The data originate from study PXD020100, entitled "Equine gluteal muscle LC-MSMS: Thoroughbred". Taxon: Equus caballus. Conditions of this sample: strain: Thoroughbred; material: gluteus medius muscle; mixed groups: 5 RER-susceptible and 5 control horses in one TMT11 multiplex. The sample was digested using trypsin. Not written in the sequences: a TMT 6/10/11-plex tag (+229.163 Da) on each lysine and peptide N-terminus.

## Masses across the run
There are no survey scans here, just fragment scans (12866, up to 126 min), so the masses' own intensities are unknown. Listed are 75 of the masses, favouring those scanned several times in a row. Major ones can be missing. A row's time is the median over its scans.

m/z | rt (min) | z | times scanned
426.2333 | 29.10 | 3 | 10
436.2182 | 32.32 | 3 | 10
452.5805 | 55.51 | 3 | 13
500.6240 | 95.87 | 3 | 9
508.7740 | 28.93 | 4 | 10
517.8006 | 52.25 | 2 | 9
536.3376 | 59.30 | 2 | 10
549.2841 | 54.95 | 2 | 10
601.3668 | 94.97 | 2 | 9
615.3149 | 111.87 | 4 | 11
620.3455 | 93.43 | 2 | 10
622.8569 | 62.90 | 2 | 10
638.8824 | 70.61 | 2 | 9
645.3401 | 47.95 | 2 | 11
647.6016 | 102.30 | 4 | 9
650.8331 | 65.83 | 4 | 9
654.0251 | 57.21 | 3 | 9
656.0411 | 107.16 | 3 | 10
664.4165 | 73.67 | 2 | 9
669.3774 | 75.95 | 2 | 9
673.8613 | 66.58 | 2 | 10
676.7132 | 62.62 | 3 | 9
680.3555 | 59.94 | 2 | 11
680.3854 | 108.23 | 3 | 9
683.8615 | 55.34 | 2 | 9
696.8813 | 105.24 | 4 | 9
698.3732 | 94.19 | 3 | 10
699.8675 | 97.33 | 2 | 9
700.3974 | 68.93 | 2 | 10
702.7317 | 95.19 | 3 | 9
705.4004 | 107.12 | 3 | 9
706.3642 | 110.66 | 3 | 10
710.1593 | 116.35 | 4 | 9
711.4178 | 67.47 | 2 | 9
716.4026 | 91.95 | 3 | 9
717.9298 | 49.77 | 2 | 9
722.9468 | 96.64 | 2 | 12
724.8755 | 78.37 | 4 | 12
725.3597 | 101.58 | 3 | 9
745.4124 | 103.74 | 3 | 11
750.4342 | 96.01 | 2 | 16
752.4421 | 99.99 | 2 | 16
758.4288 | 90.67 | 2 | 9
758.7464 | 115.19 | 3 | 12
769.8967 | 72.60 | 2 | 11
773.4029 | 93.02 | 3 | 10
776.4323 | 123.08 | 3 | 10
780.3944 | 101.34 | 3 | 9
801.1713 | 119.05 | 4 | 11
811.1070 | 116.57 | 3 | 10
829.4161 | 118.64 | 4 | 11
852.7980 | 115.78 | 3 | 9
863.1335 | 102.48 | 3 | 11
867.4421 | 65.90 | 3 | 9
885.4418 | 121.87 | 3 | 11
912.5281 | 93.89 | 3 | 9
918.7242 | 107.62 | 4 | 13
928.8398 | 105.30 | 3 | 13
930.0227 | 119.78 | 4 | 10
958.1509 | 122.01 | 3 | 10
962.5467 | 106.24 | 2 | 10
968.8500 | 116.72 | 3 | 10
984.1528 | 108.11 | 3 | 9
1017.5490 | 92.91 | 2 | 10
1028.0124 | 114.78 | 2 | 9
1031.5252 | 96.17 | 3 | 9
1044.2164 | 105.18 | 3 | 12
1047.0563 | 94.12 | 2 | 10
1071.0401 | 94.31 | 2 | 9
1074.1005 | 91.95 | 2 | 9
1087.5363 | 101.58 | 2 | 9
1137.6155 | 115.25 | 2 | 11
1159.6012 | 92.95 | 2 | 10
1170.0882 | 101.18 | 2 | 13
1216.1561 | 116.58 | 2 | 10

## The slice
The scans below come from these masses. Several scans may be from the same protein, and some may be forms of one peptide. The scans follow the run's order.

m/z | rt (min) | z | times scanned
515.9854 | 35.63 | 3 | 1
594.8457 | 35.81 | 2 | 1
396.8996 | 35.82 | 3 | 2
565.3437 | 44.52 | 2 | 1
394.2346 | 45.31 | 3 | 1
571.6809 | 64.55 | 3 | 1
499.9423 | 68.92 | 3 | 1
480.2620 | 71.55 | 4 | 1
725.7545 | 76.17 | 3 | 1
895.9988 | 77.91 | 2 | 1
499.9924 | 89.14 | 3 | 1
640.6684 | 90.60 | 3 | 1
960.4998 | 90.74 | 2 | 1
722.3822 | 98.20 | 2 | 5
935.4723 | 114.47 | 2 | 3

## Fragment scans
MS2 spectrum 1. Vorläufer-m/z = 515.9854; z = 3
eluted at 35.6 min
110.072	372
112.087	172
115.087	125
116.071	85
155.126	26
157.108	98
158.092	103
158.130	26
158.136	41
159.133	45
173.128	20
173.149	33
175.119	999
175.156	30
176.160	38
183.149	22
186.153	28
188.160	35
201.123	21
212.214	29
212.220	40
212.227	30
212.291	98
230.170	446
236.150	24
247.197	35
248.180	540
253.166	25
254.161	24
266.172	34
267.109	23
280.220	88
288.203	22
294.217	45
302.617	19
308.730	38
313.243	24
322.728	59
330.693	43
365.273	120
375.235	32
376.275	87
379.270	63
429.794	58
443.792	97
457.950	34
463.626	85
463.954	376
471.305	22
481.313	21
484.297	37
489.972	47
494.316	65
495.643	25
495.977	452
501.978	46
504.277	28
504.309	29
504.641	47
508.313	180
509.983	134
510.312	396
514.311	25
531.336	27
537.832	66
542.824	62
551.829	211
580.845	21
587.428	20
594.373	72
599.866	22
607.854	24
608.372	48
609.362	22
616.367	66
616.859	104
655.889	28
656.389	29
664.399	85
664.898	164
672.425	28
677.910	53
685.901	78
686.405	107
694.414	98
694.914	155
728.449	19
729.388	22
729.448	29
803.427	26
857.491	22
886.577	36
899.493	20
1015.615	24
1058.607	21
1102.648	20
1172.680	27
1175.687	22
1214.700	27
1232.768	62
Ion assignments: y1 at 175.119, cleaved tag at 230.170, p-NH3(3+) at 510.312, b6(2+) at 551.829, b5(2+) at 508.313, immonium R-NH3 at 112.087, p-H2O(3+) at 509.983, y1-NH3 at 158.092, y1-H2O at 157.108, b4(2+) at 443.792, b3(2+) at 379.270, b6-H2O(2+) at 542.824, b2(2+) at 322.728, b8-NH3(2+) at 677.910, b7(2+) at 608.372, b1(2+) at 294.217, y5(2+) at 330.693, b4 at 886.577, y4(2+) at 266.172, y4 at 531.336, y4-NH3 at 514.311, b5 at 1015.615, b6 at 1102.648, b1 at 587.428
ID: KGIEESLRR [secure]

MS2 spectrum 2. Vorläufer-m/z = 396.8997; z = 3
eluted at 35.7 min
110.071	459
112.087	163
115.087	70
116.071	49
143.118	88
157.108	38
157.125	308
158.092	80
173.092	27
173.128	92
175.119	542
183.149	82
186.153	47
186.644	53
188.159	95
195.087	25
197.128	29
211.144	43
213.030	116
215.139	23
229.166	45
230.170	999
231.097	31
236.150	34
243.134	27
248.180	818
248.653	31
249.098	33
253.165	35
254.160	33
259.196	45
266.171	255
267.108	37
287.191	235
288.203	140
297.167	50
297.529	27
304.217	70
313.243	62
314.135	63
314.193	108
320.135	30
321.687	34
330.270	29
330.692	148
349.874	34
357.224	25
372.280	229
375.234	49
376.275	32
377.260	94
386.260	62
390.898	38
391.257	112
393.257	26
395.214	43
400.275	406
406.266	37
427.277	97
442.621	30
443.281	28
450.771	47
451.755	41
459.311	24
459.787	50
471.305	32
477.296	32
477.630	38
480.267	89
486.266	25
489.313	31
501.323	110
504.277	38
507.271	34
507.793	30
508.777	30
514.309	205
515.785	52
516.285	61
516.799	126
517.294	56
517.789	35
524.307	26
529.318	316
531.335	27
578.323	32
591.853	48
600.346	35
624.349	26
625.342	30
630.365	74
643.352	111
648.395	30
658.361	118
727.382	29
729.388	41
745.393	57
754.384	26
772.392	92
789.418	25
Relative to scan 1, this peptide measures about 357.26 Da lighter. Recurring here: that scan's y1, y4, y4(2+) and y5(2+). Moved by the same mass: scan 1's b4 to 529.318 (b3 here), b5 to 658.361 (b4 here), b6 to 745.393 (b5 here).
Ion assignments: cleaved tag at 230.170, y1 at 175.119, b2 at 400.275, b3 at 529.318, y4(2+) at 266.171, b1 at 287.191, a2 at 372.280, y4-NH3 at 514.309, immonium R-NH3 at 112.087, y5(2+) at 330.692, b4 at 658.361, y5-NH3 at 643.352, a3 at 501.323, y2-NH3 at 314.193, y3-NH3 at 427.277, y6-NH3 at 772.392, y1-NH3 at 158.092, a4 at 630.365, b5 at 745.393, a1 at 259.196, y6(2+) at 395.214, y7(2+) at 451.755, y1-H2O at 157.108, p-H2O(3+) at 390.898, y5-H2O(2+) at 321.687, b7(2+) at 507.793, b5-H2O at 727.382, y4 at 531.335, internal ESLR at 486.266, y6 at 789.418, internal SLR at 357.224
ID: GIEESLRR [secure]

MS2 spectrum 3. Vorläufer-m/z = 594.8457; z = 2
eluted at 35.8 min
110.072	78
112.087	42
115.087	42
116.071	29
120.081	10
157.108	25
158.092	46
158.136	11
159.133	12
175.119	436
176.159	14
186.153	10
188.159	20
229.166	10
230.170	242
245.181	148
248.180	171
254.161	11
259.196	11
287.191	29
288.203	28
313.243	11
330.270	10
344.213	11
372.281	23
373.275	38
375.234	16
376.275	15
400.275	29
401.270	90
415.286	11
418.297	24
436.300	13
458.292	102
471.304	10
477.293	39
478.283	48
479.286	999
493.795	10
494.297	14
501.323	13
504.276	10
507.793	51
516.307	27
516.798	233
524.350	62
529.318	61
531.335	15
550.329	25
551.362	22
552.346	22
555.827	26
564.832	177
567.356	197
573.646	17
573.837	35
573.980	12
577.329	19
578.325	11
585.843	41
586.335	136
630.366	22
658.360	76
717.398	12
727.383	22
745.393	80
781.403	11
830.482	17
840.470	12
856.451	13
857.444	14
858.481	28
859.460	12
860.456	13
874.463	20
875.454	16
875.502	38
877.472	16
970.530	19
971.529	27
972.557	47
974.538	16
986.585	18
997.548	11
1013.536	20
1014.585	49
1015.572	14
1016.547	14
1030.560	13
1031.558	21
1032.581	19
The same neutral mass as scan 2, in a different charge state and at about the same time. The peaks in common include that scan's b1, b2, b3, b4, b5, b7(2+), y1 and y4.
Ion assignments: y1 at 175.119, cleaved tag at 230.170, p-NH3(2+) at 586.335, b5 at 745.393, b4 at 658.360, b3 at 529.318, b7(2+) at 507.793, b7 at 1014.585, y1-NH3 at 158.092, immonium R-NH3 at 112.087, p-H2O(2+) at 585.843, b2 at 400.275, b1 at 287.191, b6 at 858.481, y1-H2O at 157.108, a2 at 372.281, b5-H2O at 727.383, a4 at 630.366, a7 at 986.585, a6 at 830.482, y4 at 531.335, a3 at 501.323, a5 at 717.398, b6-H2O at 840.470, b7-NH3 at 997.548, a1 at 259.196
ID: GIEESLRR [secure]

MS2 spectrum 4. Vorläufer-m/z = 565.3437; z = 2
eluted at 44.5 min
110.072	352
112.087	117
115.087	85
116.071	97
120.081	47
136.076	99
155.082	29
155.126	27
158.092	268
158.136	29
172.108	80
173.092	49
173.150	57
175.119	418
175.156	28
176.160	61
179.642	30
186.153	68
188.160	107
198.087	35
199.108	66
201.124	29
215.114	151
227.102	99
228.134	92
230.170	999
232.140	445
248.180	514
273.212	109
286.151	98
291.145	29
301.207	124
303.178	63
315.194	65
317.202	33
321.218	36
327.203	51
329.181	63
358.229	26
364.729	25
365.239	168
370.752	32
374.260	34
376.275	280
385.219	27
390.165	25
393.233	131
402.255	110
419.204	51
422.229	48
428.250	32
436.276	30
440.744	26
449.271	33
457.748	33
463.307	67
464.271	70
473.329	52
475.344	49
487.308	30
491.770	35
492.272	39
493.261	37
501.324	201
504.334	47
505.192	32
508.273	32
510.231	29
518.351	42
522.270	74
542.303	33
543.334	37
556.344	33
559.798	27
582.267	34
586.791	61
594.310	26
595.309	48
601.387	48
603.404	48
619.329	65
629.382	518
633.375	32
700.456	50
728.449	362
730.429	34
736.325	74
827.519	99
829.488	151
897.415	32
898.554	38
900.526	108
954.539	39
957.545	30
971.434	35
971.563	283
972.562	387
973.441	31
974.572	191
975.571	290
Ion assignments: cleaved tag at 230.170, b4 at 629.382, y2 at 232.140, y1 at 175.119, b5 at 728.449, y1-NH3 at 158.092, b3 at 501.324, y2-NH3 at 215.114, y8 at 829.488, b1 at 301.207, immonium R-NH3 at 112.087, b2 at 402.255, a1 at 273.212, b6 at 827.519, y3-NH3 at 286.151, internal VAG at 228.134, y3 at 303.178, internal TVQ at 329.181, a3 at 473.329, internal VQV at 327.203, a5 at 700.456, a4 at 601.387, b7 at 898.554, a2 at 374.260, p-H2O(2+) at 556.344, internal TVQV at 428.250, y4-NH3 at 385.219
ID: ATVQVVAGR [secure]

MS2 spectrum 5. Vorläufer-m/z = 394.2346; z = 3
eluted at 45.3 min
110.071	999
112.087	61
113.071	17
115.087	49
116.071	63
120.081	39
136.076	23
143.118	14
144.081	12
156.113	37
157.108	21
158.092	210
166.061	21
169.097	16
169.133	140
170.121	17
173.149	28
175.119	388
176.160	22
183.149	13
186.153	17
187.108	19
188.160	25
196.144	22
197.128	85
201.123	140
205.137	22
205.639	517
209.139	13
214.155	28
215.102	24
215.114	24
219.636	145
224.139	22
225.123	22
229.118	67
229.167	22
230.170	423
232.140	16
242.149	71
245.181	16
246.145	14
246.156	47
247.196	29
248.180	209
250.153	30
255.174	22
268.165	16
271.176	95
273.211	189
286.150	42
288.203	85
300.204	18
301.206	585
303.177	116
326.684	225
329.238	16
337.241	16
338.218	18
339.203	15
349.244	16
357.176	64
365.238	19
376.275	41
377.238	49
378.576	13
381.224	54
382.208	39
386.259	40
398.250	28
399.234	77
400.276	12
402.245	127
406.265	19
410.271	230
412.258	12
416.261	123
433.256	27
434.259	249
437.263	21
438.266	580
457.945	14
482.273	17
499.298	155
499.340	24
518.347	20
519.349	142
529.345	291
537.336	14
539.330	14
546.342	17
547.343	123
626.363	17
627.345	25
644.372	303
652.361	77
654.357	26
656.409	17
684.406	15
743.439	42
Ion assignments: immonium H at 110.071, b1 at 301.206, b2 at 438.266, cleaved tag at 230.170, y1 at 175.119, y5 at 644.372, y4 at 529.345, a2 at 410.271, b4(2+) at 326.684, y1-NH3 at 158.092, a1 at 273.211, b2(2+) at 219.636, internal DI-CO at 201.123, y3 at 416.261, y2-NH3 at 271.176, y2 at 288.203, b4 at 652.361, y3-NH3 at 399.234, internal IQ at 242.149, internal DI at 229.118, internal DIQ at 357.176, immonium R-NH3 at 112.087, y6 at 743.439, internal IQ-CO at 214.155, y3-H2O at 398.250, y5-NH3 at 627.345, internal VD at 215.102, y1-H2O at 157.108, internal VD-CO at 187.108, y5-H2O at 626.363, b3 at 537.336
ID: AHVDIQLR [secure]
Probable second peptide in the scan: FGIHPVAGR, charge 3, m/z 394.90; its peaks: y2 at 232.140, y3 at 303.177, y4 at 402.245, b2 at 434.259, y5 at 499.298, b3 at 547.343, b4 at 684.406

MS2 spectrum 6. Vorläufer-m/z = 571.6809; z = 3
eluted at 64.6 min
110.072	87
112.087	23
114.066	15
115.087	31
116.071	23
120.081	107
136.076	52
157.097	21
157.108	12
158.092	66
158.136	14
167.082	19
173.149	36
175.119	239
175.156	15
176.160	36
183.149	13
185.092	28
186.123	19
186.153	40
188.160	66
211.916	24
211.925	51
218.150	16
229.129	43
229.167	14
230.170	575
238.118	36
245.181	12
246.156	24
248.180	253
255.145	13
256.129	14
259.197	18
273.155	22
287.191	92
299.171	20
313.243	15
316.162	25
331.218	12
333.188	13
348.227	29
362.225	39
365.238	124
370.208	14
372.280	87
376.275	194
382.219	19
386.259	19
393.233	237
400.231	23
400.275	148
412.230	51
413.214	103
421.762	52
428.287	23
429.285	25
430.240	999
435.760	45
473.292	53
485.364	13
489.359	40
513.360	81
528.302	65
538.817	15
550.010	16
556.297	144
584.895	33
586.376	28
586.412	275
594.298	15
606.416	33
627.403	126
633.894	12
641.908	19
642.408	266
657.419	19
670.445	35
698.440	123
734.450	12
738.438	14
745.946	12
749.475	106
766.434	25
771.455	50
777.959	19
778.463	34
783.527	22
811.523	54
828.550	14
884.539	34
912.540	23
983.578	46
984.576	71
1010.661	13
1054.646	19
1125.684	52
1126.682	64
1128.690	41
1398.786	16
Ion assignments: y4 at 430.240, cleaved tag at 230.170, b8(2+) at 642.408, y1 at 175.119, b2 at 400.275, b4 at 627.403, b5 at 698.440, y4-NH3 at 413.214, b1 at 287.191, a2 at 372.280, b3 at 513.360, y1-NH3 at 158.092, b6 at 811.523, y4-H2O at 412.230, y2-NH3 at 229.129, internal PSA-H2O at 238.118, a5 at 670.445, b7(2+) at 584.895, internal IKD at 586.376, y3-NH3 at 316.162, y2 at 246.156, immonium R-NH3 at 112.087, a6 at 783.527, internal INA at 299.171, a1 at 259.197, internal PSA at 256.129, a3 at 485.364, y3 at 333.188, y1-H2O at 157.108, b10(2+) at 734.450, b8-NH3(2+) at 633.894
ID: GIINAIKDPSAR [secure]

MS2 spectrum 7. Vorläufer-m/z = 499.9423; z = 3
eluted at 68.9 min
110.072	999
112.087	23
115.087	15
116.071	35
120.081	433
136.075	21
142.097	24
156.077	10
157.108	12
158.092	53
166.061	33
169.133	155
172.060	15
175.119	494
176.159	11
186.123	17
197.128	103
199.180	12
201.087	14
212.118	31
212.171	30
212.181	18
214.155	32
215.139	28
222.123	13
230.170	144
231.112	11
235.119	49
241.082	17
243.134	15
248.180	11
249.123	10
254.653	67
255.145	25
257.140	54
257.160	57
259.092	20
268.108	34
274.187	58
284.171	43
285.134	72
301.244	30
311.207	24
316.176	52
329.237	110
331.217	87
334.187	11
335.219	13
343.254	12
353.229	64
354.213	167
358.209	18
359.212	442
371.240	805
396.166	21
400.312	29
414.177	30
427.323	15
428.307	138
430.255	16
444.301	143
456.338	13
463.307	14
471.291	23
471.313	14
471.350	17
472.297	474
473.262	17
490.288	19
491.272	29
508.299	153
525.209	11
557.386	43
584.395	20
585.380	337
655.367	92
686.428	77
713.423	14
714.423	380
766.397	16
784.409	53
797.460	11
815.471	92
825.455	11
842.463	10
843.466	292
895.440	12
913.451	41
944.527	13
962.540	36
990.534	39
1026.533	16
Ion assignments: immonium H at 110.072, y3 at 371.240, y1 at 175.119, b2 at 472.297, b1 at 359.212, immonium F at 120.081, b4 at 714.423, b3 at 585.380, b5 at 843.466, y3-NH3 at 354.213, internal PV-CO at 169.133, y4 at 508.299, cleaved tag at 230.170, a2 at 444.301, internal PV at 197.128, y5 at 655.367, a5 at 815.471, a1 at 331.217, a4 at 686.428, internal FH at 285.134, y4(2+) at 254.653, y3-H2O at 353.229, y2 at 274.187, y2-NH3 at 257.160, internal FH-CO at 257.140, y1-NH3 at 158.092, y6 at 784.409, internal HP at 235.119, a3 at 557.386, y7 at 913.451, b6 at 990.534, a6 at 962.540, internal EFH at 414.177, y4-NH3 at 491.272, internal LE-CO at 215.139, immonium R-NH3 at 112.087, internal EFH-H2O at 396.166, internal EE at 259.092, y4-H2O at 490.288, y3(2+) at 186.123, internal EE-H2O at 241.082, y6-H2O at 766.397, y8 at 1026.533, internal LE at 243.134, y7-H2O at 895.440, y1-H2O at 157.108, internal HPV at 334.187, b5-H2O at 825.455
ID: EILEEFHPVR [secure]

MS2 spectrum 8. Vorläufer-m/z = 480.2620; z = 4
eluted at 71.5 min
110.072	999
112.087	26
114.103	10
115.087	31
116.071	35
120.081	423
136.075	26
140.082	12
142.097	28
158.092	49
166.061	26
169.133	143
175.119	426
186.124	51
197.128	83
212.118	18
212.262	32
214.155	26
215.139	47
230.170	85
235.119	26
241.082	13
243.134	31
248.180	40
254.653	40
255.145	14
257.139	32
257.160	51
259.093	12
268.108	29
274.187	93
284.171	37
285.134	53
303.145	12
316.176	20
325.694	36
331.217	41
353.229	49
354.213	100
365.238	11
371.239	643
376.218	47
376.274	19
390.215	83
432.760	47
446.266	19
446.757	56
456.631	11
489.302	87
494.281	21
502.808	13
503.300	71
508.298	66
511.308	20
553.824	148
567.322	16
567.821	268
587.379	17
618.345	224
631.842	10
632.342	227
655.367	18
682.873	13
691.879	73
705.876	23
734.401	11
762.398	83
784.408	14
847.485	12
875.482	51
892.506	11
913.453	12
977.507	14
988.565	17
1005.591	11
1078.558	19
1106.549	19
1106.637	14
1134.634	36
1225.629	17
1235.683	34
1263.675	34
Compared with scan 7, the neutral mass is about 420.21 Da heavier. Recurring here: that scan's y2, y3, y3(2+), y4, y4(2+), y5, y6 and y7. Shifted by that mass: that scan's b2 to 892.506 (b5 here), b3 to 1005.591 (b6 here), b4 to 1134.634 (b7 here), b5 to 1263.675 (b8 here).
Ion assignments: immonium H at 110.072, y3 at 371.239, y1 at 175.119, immonium F at 120.081, b7(2+) at 567.821, b8(2+) at 632.342, internal PV-CO at 169.133, y3-NH3 at 354.213, y2 at 274.187, cleaved tag at 230.170, b4(2+) at 390.215, internal PV at 197.128, b4-NH3 at 762.398, b6(2+) at 503.300, y4 at 508.298, b5(2+) at 446.757, internal FH at 285.134, y3(2+) at 186.124, b5-NH3 at 875.482, y2-NH3 at 257.160, y1-NH3 at 158.092, y3-H2O at 353.229, internal EI-CO at 215.139, b1 at 331.217, y4(2+) at 254.653, b3(2+) at 325.694, b7 at 1134.634, b8 at 1263.675, a8 at 1235.683, internal FH-CO at 257.139, internal EI at 243.134, immonium Y at 136.075, immonium R-NH3 at 112.087, internal HP at 235.119, b9(2+) at 705.876, b2 at 494.281, y5 at 655.367, b6-NH3 at 988.565, y6 at 784.408, a7 at 1106.637, internal EE-H2O at 241.082, y7 at 913.453, internal EE at 259.093, b5 at 892.506, b6 at 1005.591
ID: TYREILEEFHPVR [secure]

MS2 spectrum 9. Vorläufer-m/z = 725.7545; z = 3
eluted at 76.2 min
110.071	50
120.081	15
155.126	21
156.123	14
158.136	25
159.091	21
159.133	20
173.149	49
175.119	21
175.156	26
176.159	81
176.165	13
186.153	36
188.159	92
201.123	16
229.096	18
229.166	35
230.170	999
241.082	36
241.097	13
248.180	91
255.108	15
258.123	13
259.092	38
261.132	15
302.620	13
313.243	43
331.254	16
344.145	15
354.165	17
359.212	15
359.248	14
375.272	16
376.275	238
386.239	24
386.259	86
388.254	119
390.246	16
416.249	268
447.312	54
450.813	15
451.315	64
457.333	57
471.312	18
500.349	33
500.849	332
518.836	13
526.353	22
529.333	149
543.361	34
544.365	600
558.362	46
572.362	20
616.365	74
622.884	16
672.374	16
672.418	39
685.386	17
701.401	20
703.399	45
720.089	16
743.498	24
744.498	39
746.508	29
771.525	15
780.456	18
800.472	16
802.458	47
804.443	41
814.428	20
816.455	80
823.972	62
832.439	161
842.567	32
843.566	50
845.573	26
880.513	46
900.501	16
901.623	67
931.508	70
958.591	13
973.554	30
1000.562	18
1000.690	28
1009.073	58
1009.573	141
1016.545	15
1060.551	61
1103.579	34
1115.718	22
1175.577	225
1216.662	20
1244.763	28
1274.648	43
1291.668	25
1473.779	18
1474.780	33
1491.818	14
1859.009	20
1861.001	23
Ion assignments: cleaved tag at 230.170, y3 at 544.365, y5(2+) at 500.849, b1 at 416.249, y1 at 376.275, b8 at 1175.577, b5 at 832.439, b2 at 529.333, a1 at 388.254, b10(2+) at 816.455, b3 at 616.365, b6 at 931.508, y4 at 901.623, y4(2+) at 451.315, y11(2+) at 823.972, b7 at 1060.551, internal VK at 457.333, y2 at 447.312, y6(2+) at 558.362, y12(2+) at 880.513, b4 at 703.399, b9 at 1274.648, a5 at 804.443, y8(2+) at 672.418, y5 at 1000.690, y7 at 1244.763, y3-H2O at 526.353, y6 at 1115.718, immonium W at 159.091, b5-H2O at 814.428, internal DVK at 572.362, internal EDVK at 701.401, y10(2+) at 780.456, b4-H2O at 685.386, internal LS at 201.123, y7(2+) at 622.884, b12(2+) at 900.501, p-NH3(3+) at 720.089, internal VED at 344.145, y1-NH3 at 359.248
ID: WLSSEVEDVKPAK [secure]

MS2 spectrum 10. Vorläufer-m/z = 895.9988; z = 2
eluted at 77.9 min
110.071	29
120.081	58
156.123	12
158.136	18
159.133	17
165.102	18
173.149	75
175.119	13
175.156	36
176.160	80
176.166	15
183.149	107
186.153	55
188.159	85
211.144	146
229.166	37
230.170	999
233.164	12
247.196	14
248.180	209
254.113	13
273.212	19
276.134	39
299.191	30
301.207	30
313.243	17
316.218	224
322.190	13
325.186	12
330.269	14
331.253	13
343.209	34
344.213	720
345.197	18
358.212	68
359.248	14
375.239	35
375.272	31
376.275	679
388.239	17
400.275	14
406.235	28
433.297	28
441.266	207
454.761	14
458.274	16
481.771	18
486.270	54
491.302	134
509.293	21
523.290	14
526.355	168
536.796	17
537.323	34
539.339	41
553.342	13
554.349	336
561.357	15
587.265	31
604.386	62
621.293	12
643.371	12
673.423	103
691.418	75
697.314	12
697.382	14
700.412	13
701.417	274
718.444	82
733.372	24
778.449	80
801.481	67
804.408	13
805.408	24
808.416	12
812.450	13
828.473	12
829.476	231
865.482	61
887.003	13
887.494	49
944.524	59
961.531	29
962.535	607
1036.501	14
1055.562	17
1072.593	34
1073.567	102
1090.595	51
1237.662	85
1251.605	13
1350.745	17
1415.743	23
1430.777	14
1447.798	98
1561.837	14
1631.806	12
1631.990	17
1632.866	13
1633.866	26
Ion assignments: cleaved tag at 230.170, b1 at 344.213, y1 at 376.275, y7 at 962.535, b3 at 554.349, b4 at 701.417, b5 at 829.476, a1 at 316.218, b2 at 441.266, a3 at 526.355, internal PL at 211.144, y2 at 491.302, internal PL-CO at 183.149, a4 at 673.423, y8-NH3 at 1073.567, y11 at 1447.798, y9 at 1237.662, y5 at 778.449, y4 at 691.418, internal PLF at 358.212, a5 at 801.481, y3 at 604.386, y6 at 865.482, y7-H2O at 944.524, immonium F at 120.081, internal PLFQ at 486.270, y8 at 1090.595, p-NH3(2+) at 887.494, internal FQ at 276.134, b3-NH3 at 537.323, internal PSSSLD at 587.265, b11 at 1415.743, y7(2+) at 481.771, y10 at 1350.745, y8-H2O(2+) at 536.796, y11-NH3 at 1430.777, y1-NH3 at 359.248, b5-NH3 at 812.450, p-H2O(2+) at 887.003
ID: NPLFQPSSSLDK [secure]

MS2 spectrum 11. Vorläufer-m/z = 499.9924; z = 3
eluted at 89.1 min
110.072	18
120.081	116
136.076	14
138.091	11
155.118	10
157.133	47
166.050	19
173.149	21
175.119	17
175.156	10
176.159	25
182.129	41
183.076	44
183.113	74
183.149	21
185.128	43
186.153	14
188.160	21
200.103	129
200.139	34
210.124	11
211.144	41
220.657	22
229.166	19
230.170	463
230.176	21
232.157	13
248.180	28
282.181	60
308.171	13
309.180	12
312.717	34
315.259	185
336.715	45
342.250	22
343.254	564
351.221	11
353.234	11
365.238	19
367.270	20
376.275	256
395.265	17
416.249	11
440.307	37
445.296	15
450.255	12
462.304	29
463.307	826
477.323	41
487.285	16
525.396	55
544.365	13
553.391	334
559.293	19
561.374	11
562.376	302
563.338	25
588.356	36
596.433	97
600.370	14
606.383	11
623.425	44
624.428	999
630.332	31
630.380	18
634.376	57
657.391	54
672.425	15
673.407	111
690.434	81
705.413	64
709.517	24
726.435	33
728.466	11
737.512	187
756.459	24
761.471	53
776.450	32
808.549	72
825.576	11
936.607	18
Ion assignments: b4 at 624.428, y2 at 463.307, b1 at 343.254, cleaved tag at 230.170, b3 at 553.391, y3 at 562.376, y1 at 376.275, b5 at 737.512, a1 at 315.259, internal AQ at 200.103, y4-NH3 at 673.407, a4 at 596.433, y4 at 690.434, b6 at 808.549, internal PLA at 282.181, a3 at 525.396, y5 at 761.471, internal LA-CO at 157.133, y4-H2O(2+) at 336.715, internal LA at 185.128, internal PL at 211.144, b2 at 440.307, a5 at 709.517, internal PL-CO at 183.149, b7 at 936.607, internal PLAI at 395.265, y4-H2O at 672.425, y2-H2O at 445.296, y2(2+) at 232.157, y3-H2O at 544.365
ID: IPLAIAQVSK [secure]

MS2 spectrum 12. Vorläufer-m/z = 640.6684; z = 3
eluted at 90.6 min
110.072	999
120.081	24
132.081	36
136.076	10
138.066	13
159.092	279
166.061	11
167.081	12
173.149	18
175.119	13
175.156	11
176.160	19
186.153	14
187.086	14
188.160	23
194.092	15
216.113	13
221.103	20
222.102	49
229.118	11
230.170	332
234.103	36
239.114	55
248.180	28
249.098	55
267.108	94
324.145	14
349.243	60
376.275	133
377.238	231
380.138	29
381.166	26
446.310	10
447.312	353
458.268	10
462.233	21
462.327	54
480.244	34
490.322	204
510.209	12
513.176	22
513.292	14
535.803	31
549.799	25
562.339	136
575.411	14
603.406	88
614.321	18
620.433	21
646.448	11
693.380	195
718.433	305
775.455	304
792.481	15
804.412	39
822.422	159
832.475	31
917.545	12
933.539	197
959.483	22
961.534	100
Ion assignments: immonium H at 110.072, y2 at 447.312, cleaved tag at 230.170, b4 at 718.433, b5 at 775.455, immonium W at 159.092, b1 at 377.238, b2 at 490.322, a6 at 933.539, y4 at 693.380, y5 at 822.422, y3 at 562.339, y1 at 376.275, b6 at 961.534, internal HE at 267.108, b3 at 603.406, a1 at 349.243, internal HE-CO at 239.114, internal HE-H2O at 249.098, a2 at 462.327, y5-H2O at 804.412, y6(2+) at 480.244, internal GWH at 381.166, b7(2+) at 549.799, immonium F at 120.081, internal HEMD at 513.176, y6 at 959.483, b8(2+) at 614.321, a3 at 575.411, internal WH at 324.145, internal GWHE at 510.209, internal LD at 229.118
ID: FILDGWHEMDAK [secure]

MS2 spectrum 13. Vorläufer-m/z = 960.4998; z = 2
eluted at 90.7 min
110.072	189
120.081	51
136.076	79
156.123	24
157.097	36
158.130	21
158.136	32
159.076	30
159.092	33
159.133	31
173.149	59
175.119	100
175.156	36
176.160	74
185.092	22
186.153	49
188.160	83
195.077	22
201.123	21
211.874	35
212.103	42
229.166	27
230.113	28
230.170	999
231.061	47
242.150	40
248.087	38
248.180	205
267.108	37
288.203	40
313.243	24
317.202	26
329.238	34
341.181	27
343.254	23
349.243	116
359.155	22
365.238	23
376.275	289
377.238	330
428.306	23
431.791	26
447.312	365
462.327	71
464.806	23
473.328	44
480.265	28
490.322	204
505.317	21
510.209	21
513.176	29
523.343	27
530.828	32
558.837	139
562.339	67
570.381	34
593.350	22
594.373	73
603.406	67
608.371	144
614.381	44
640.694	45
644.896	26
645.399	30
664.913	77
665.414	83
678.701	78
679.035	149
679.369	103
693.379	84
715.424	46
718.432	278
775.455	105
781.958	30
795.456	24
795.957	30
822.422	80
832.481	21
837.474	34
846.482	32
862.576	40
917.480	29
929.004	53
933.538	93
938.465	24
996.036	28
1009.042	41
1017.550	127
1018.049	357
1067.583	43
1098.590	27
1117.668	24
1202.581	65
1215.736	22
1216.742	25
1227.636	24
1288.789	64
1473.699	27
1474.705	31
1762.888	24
Same neutral mass as scan 12, at another charge and at about the same time. Shared peaks include scan 12's b3, b4, b5, y1, y2, y3, y4 and y5.
Ion assignments: cleaved tag at 230.170, y2 at 447.312, b1 at 377.238, y1 at 376.275, b4 at 718.432, b2 at 490.322, immonium H at 110.072, a1 at 349.243, b5 at 775.455, y4 at 693.379, y5 at 822.422, a2 at 462.327, y3 at 562.339, b3 at 603.406, y8 at 1202.581, immonium F at 120.081, immonium W at 159.092, b10 M+1 at 1474.705, internal HEMD at 513.176, b7 at 1098.590, b10 at 1473.699, b8 at 1227.636, internal GWHE at 510.209
ID: FILDGWHEMDAK [secure]

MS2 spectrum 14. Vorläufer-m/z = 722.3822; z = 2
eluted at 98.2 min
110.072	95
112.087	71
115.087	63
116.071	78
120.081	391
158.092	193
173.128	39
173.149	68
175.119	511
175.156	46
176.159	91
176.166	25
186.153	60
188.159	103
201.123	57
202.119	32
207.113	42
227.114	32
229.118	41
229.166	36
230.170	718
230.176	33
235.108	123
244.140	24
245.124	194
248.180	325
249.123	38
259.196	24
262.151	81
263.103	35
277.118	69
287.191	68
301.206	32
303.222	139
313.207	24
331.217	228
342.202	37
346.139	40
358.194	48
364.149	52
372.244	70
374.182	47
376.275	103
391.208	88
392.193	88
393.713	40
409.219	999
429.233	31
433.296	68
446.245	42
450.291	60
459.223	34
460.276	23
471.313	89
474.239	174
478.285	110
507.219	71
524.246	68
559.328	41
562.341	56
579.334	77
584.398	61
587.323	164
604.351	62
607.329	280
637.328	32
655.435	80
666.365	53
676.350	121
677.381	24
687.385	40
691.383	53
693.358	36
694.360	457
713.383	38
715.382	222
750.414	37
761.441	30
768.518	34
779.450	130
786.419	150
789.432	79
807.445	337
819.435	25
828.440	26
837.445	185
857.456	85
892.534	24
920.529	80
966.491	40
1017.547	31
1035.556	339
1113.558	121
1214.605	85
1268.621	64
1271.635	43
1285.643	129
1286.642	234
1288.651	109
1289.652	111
Ion assignments: y3 at 409.219, cleaved tag at 230.170, y1 at 175.119, b4 at 694.360, immonium F at 120.081, b7 at 1035.556, b5 at 807.445, b3 at 607.329, b1 at 331.217, y2-NH3 at 245.124, y1-NH3 at 158.092, y7 at 837.445, a1 at 303.222, a5 at 779.450, internal FS at 235.108, b4-H2O at 676.350, y9 at 1113.558, b2 at 478.285, y3-NH3 at 392.193, y3-H2O at 391.208, y2 at 262.151, b6 at 920.529, b5-H2O at 789.432, a3 at 579.334, immonium R-NH3 at 112.087, y4-NH3 at 507.219, internal FE at 277.118, y4 at 524.246, a2 at 450.291, internal SL at 201.123, a4 at 666.365, internal FES at 364.149, internal FS-CO at 207.113, internal ID at 229.118, internal FES-H2O at 346.139, y8 at 966.491, internal SL-CO at 173.128, internal FE-CO at 249.123, p-H2O(2+) at 713.383, y6 at 750.414, internal LID at 342.202, internal DF at 263.103, y5 at 637.328, b7-H2O at 1017.547, internal SLID at 429.233, y7-H2O at 819.435, y2-H2O at 244.140, a6 at 892.534, b2-H2O at 460.276
ID: TFESLIDFSR [secure]
Probable second peptide in the scan: AAVLALWDK, charge 2, m/z 722.94; its peaks: b2 at 372.244, y1 at 376.275, b3 at 471.313, b4 at 584.398, b5 at 655.435, y3 at 677.381, b6 at 768.518

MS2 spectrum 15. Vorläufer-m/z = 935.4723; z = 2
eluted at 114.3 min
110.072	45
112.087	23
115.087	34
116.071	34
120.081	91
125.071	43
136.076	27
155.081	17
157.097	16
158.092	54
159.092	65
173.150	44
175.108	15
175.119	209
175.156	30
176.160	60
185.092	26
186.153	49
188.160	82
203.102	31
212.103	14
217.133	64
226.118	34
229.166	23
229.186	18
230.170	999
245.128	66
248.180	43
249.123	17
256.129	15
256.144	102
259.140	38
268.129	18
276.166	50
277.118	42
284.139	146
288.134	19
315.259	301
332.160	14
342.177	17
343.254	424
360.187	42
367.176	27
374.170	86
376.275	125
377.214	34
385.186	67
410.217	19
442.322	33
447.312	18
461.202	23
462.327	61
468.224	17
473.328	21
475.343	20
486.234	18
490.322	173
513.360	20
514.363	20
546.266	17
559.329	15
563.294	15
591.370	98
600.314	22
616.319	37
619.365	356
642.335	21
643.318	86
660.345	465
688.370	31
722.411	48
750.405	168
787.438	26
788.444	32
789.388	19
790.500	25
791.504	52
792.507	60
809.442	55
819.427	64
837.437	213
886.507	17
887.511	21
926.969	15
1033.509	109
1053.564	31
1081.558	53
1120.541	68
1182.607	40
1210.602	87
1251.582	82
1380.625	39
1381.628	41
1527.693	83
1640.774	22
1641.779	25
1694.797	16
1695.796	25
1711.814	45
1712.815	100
Ion assignments: cleaved tag at 230.170, y5 at 660.345, b1 at 343.254, b3 at 619.365, a1 at 315.259, b5 at 837.437, y1 at 175.119, b2 at 490.322, b4 at 750.405, internal PW at 284.139, y8 at 1033.509, internal PW-CO at 256.144, a3 at 591.370, immonium F at 120.081, b8 at 1210.602, y5-NH3 at 643.318, internal PFE at 374.170, y12 at 1527.693, y10 at 1251.582, y9 at 1120.541, internal PWT at 385.186, internal PF at 245.128, immonium W at 159.092, internal PF-CO at 217.133, b5-H2O at 819.427, a2 at 462.327, a5 at 809.442, y1-NH3 at 158.092, b7 at 1081.558, y2 at 276.166, a4 at 722.411, internal FE at 277.118, y3-NH3 at 360.187, y11 M+1 at 1381.628, a8 at 1182.607, y11 at 1380.625, y2-NH3 at 259.140, y3 at 377.214, internal TT at 203.102, a7 at 1053.564, internal PWT-H2O at 367.176, internal SP at 185.092, immonium R-NH3 at 112.087, internal SPFE at 461.202, y5-H2O at 642.335, y6 at 789.388, internal WT at 288.134, internal PWTT at 486.234, y4-NH3 at 546.266, internal FE-CO at 249.123, internal SP-CO at 157.097, internal TT-CO at 175.108, y4 at 563.294, internal SPF at 332.160
ID: LFEMSPFEPWTTR [secure]

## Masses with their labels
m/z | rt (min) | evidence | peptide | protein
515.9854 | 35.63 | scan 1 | KGIEESLRR | HADH
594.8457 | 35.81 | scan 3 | GIEESLRR | HADH
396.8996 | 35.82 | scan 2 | GIEESLRR | HADH
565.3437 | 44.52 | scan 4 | ATVQVVAGR | KNG1
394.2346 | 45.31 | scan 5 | AHVDIQLR | KNG1
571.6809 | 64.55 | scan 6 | GIINAIKDPSAR | NADH dehydrogenase [ubiquinone] 1 alpha subcomplex subunit 9, mitochondrial (K9K273)
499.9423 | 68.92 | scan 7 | EILEEFHPVR | NDUFC2
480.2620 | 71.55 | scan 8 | TYREILEEFHPVR | NDUFC2
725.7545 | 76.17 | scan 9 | WLSSEVEDVKPAK | NADH dehydrogenase [ubiquinone] 1 alpha subcomplex subunit 9, mitochondrial (K9K273)
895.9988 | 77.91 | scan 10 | NPLFQPSSSLDK | HADH
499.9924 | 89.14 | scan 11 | IPLAIAQVSK | NADH dehydrogenase [ubiquinone] 1 alpha subcomplex subunit 9, mitochondrial (K9K273)
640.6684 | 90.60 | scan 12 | FILDGWHEMDAK | HADH
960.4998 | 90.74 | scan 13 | FILDGWHEMDAK | HADH
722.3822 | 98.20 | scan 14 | TFESLIDFSR | HADH
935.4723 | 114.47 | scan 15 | LFEMSPFEPWTTR | NADH dehydrogenase [ubiquinone] 1 alpha subcomplex subunit 9, mitochondrial (K9K273)

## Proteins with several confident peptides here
- Scans 1, 2, 3, 10, 12, 13 and 14: 5 peptides of Hydroxyacyl-coenzyme A dehydrogenase, mitochondrial (HADH, A0A9L0SG04). These scans cover residues 48-56, 173-182 and 252-275 of its 294 residues.
- Scans 4 and 5: 2 peptides of Thiol proteinase inhibitor (KNG1, A0A5F5PUE2). These scans cover residues 235-242 and 309-317 of its 653 residues.
- Scans 6, 9, 11 and 15: 4 peptides of NADH dehydrogenase [ubiquinone] 1 alpha subcomplex subunit 9, mitochondrial (K9K273). These scans cover residues 148-157, 248-259, 304-316 and 361-373 of its 377 residues.
- Scans 7 and 8: 2 peptides of NADH:ubiquinone oxidoreductase subunit C2 (NDUFC2, A0A5F5PYN9). These scans cover residues 60-72 of its 72 residues.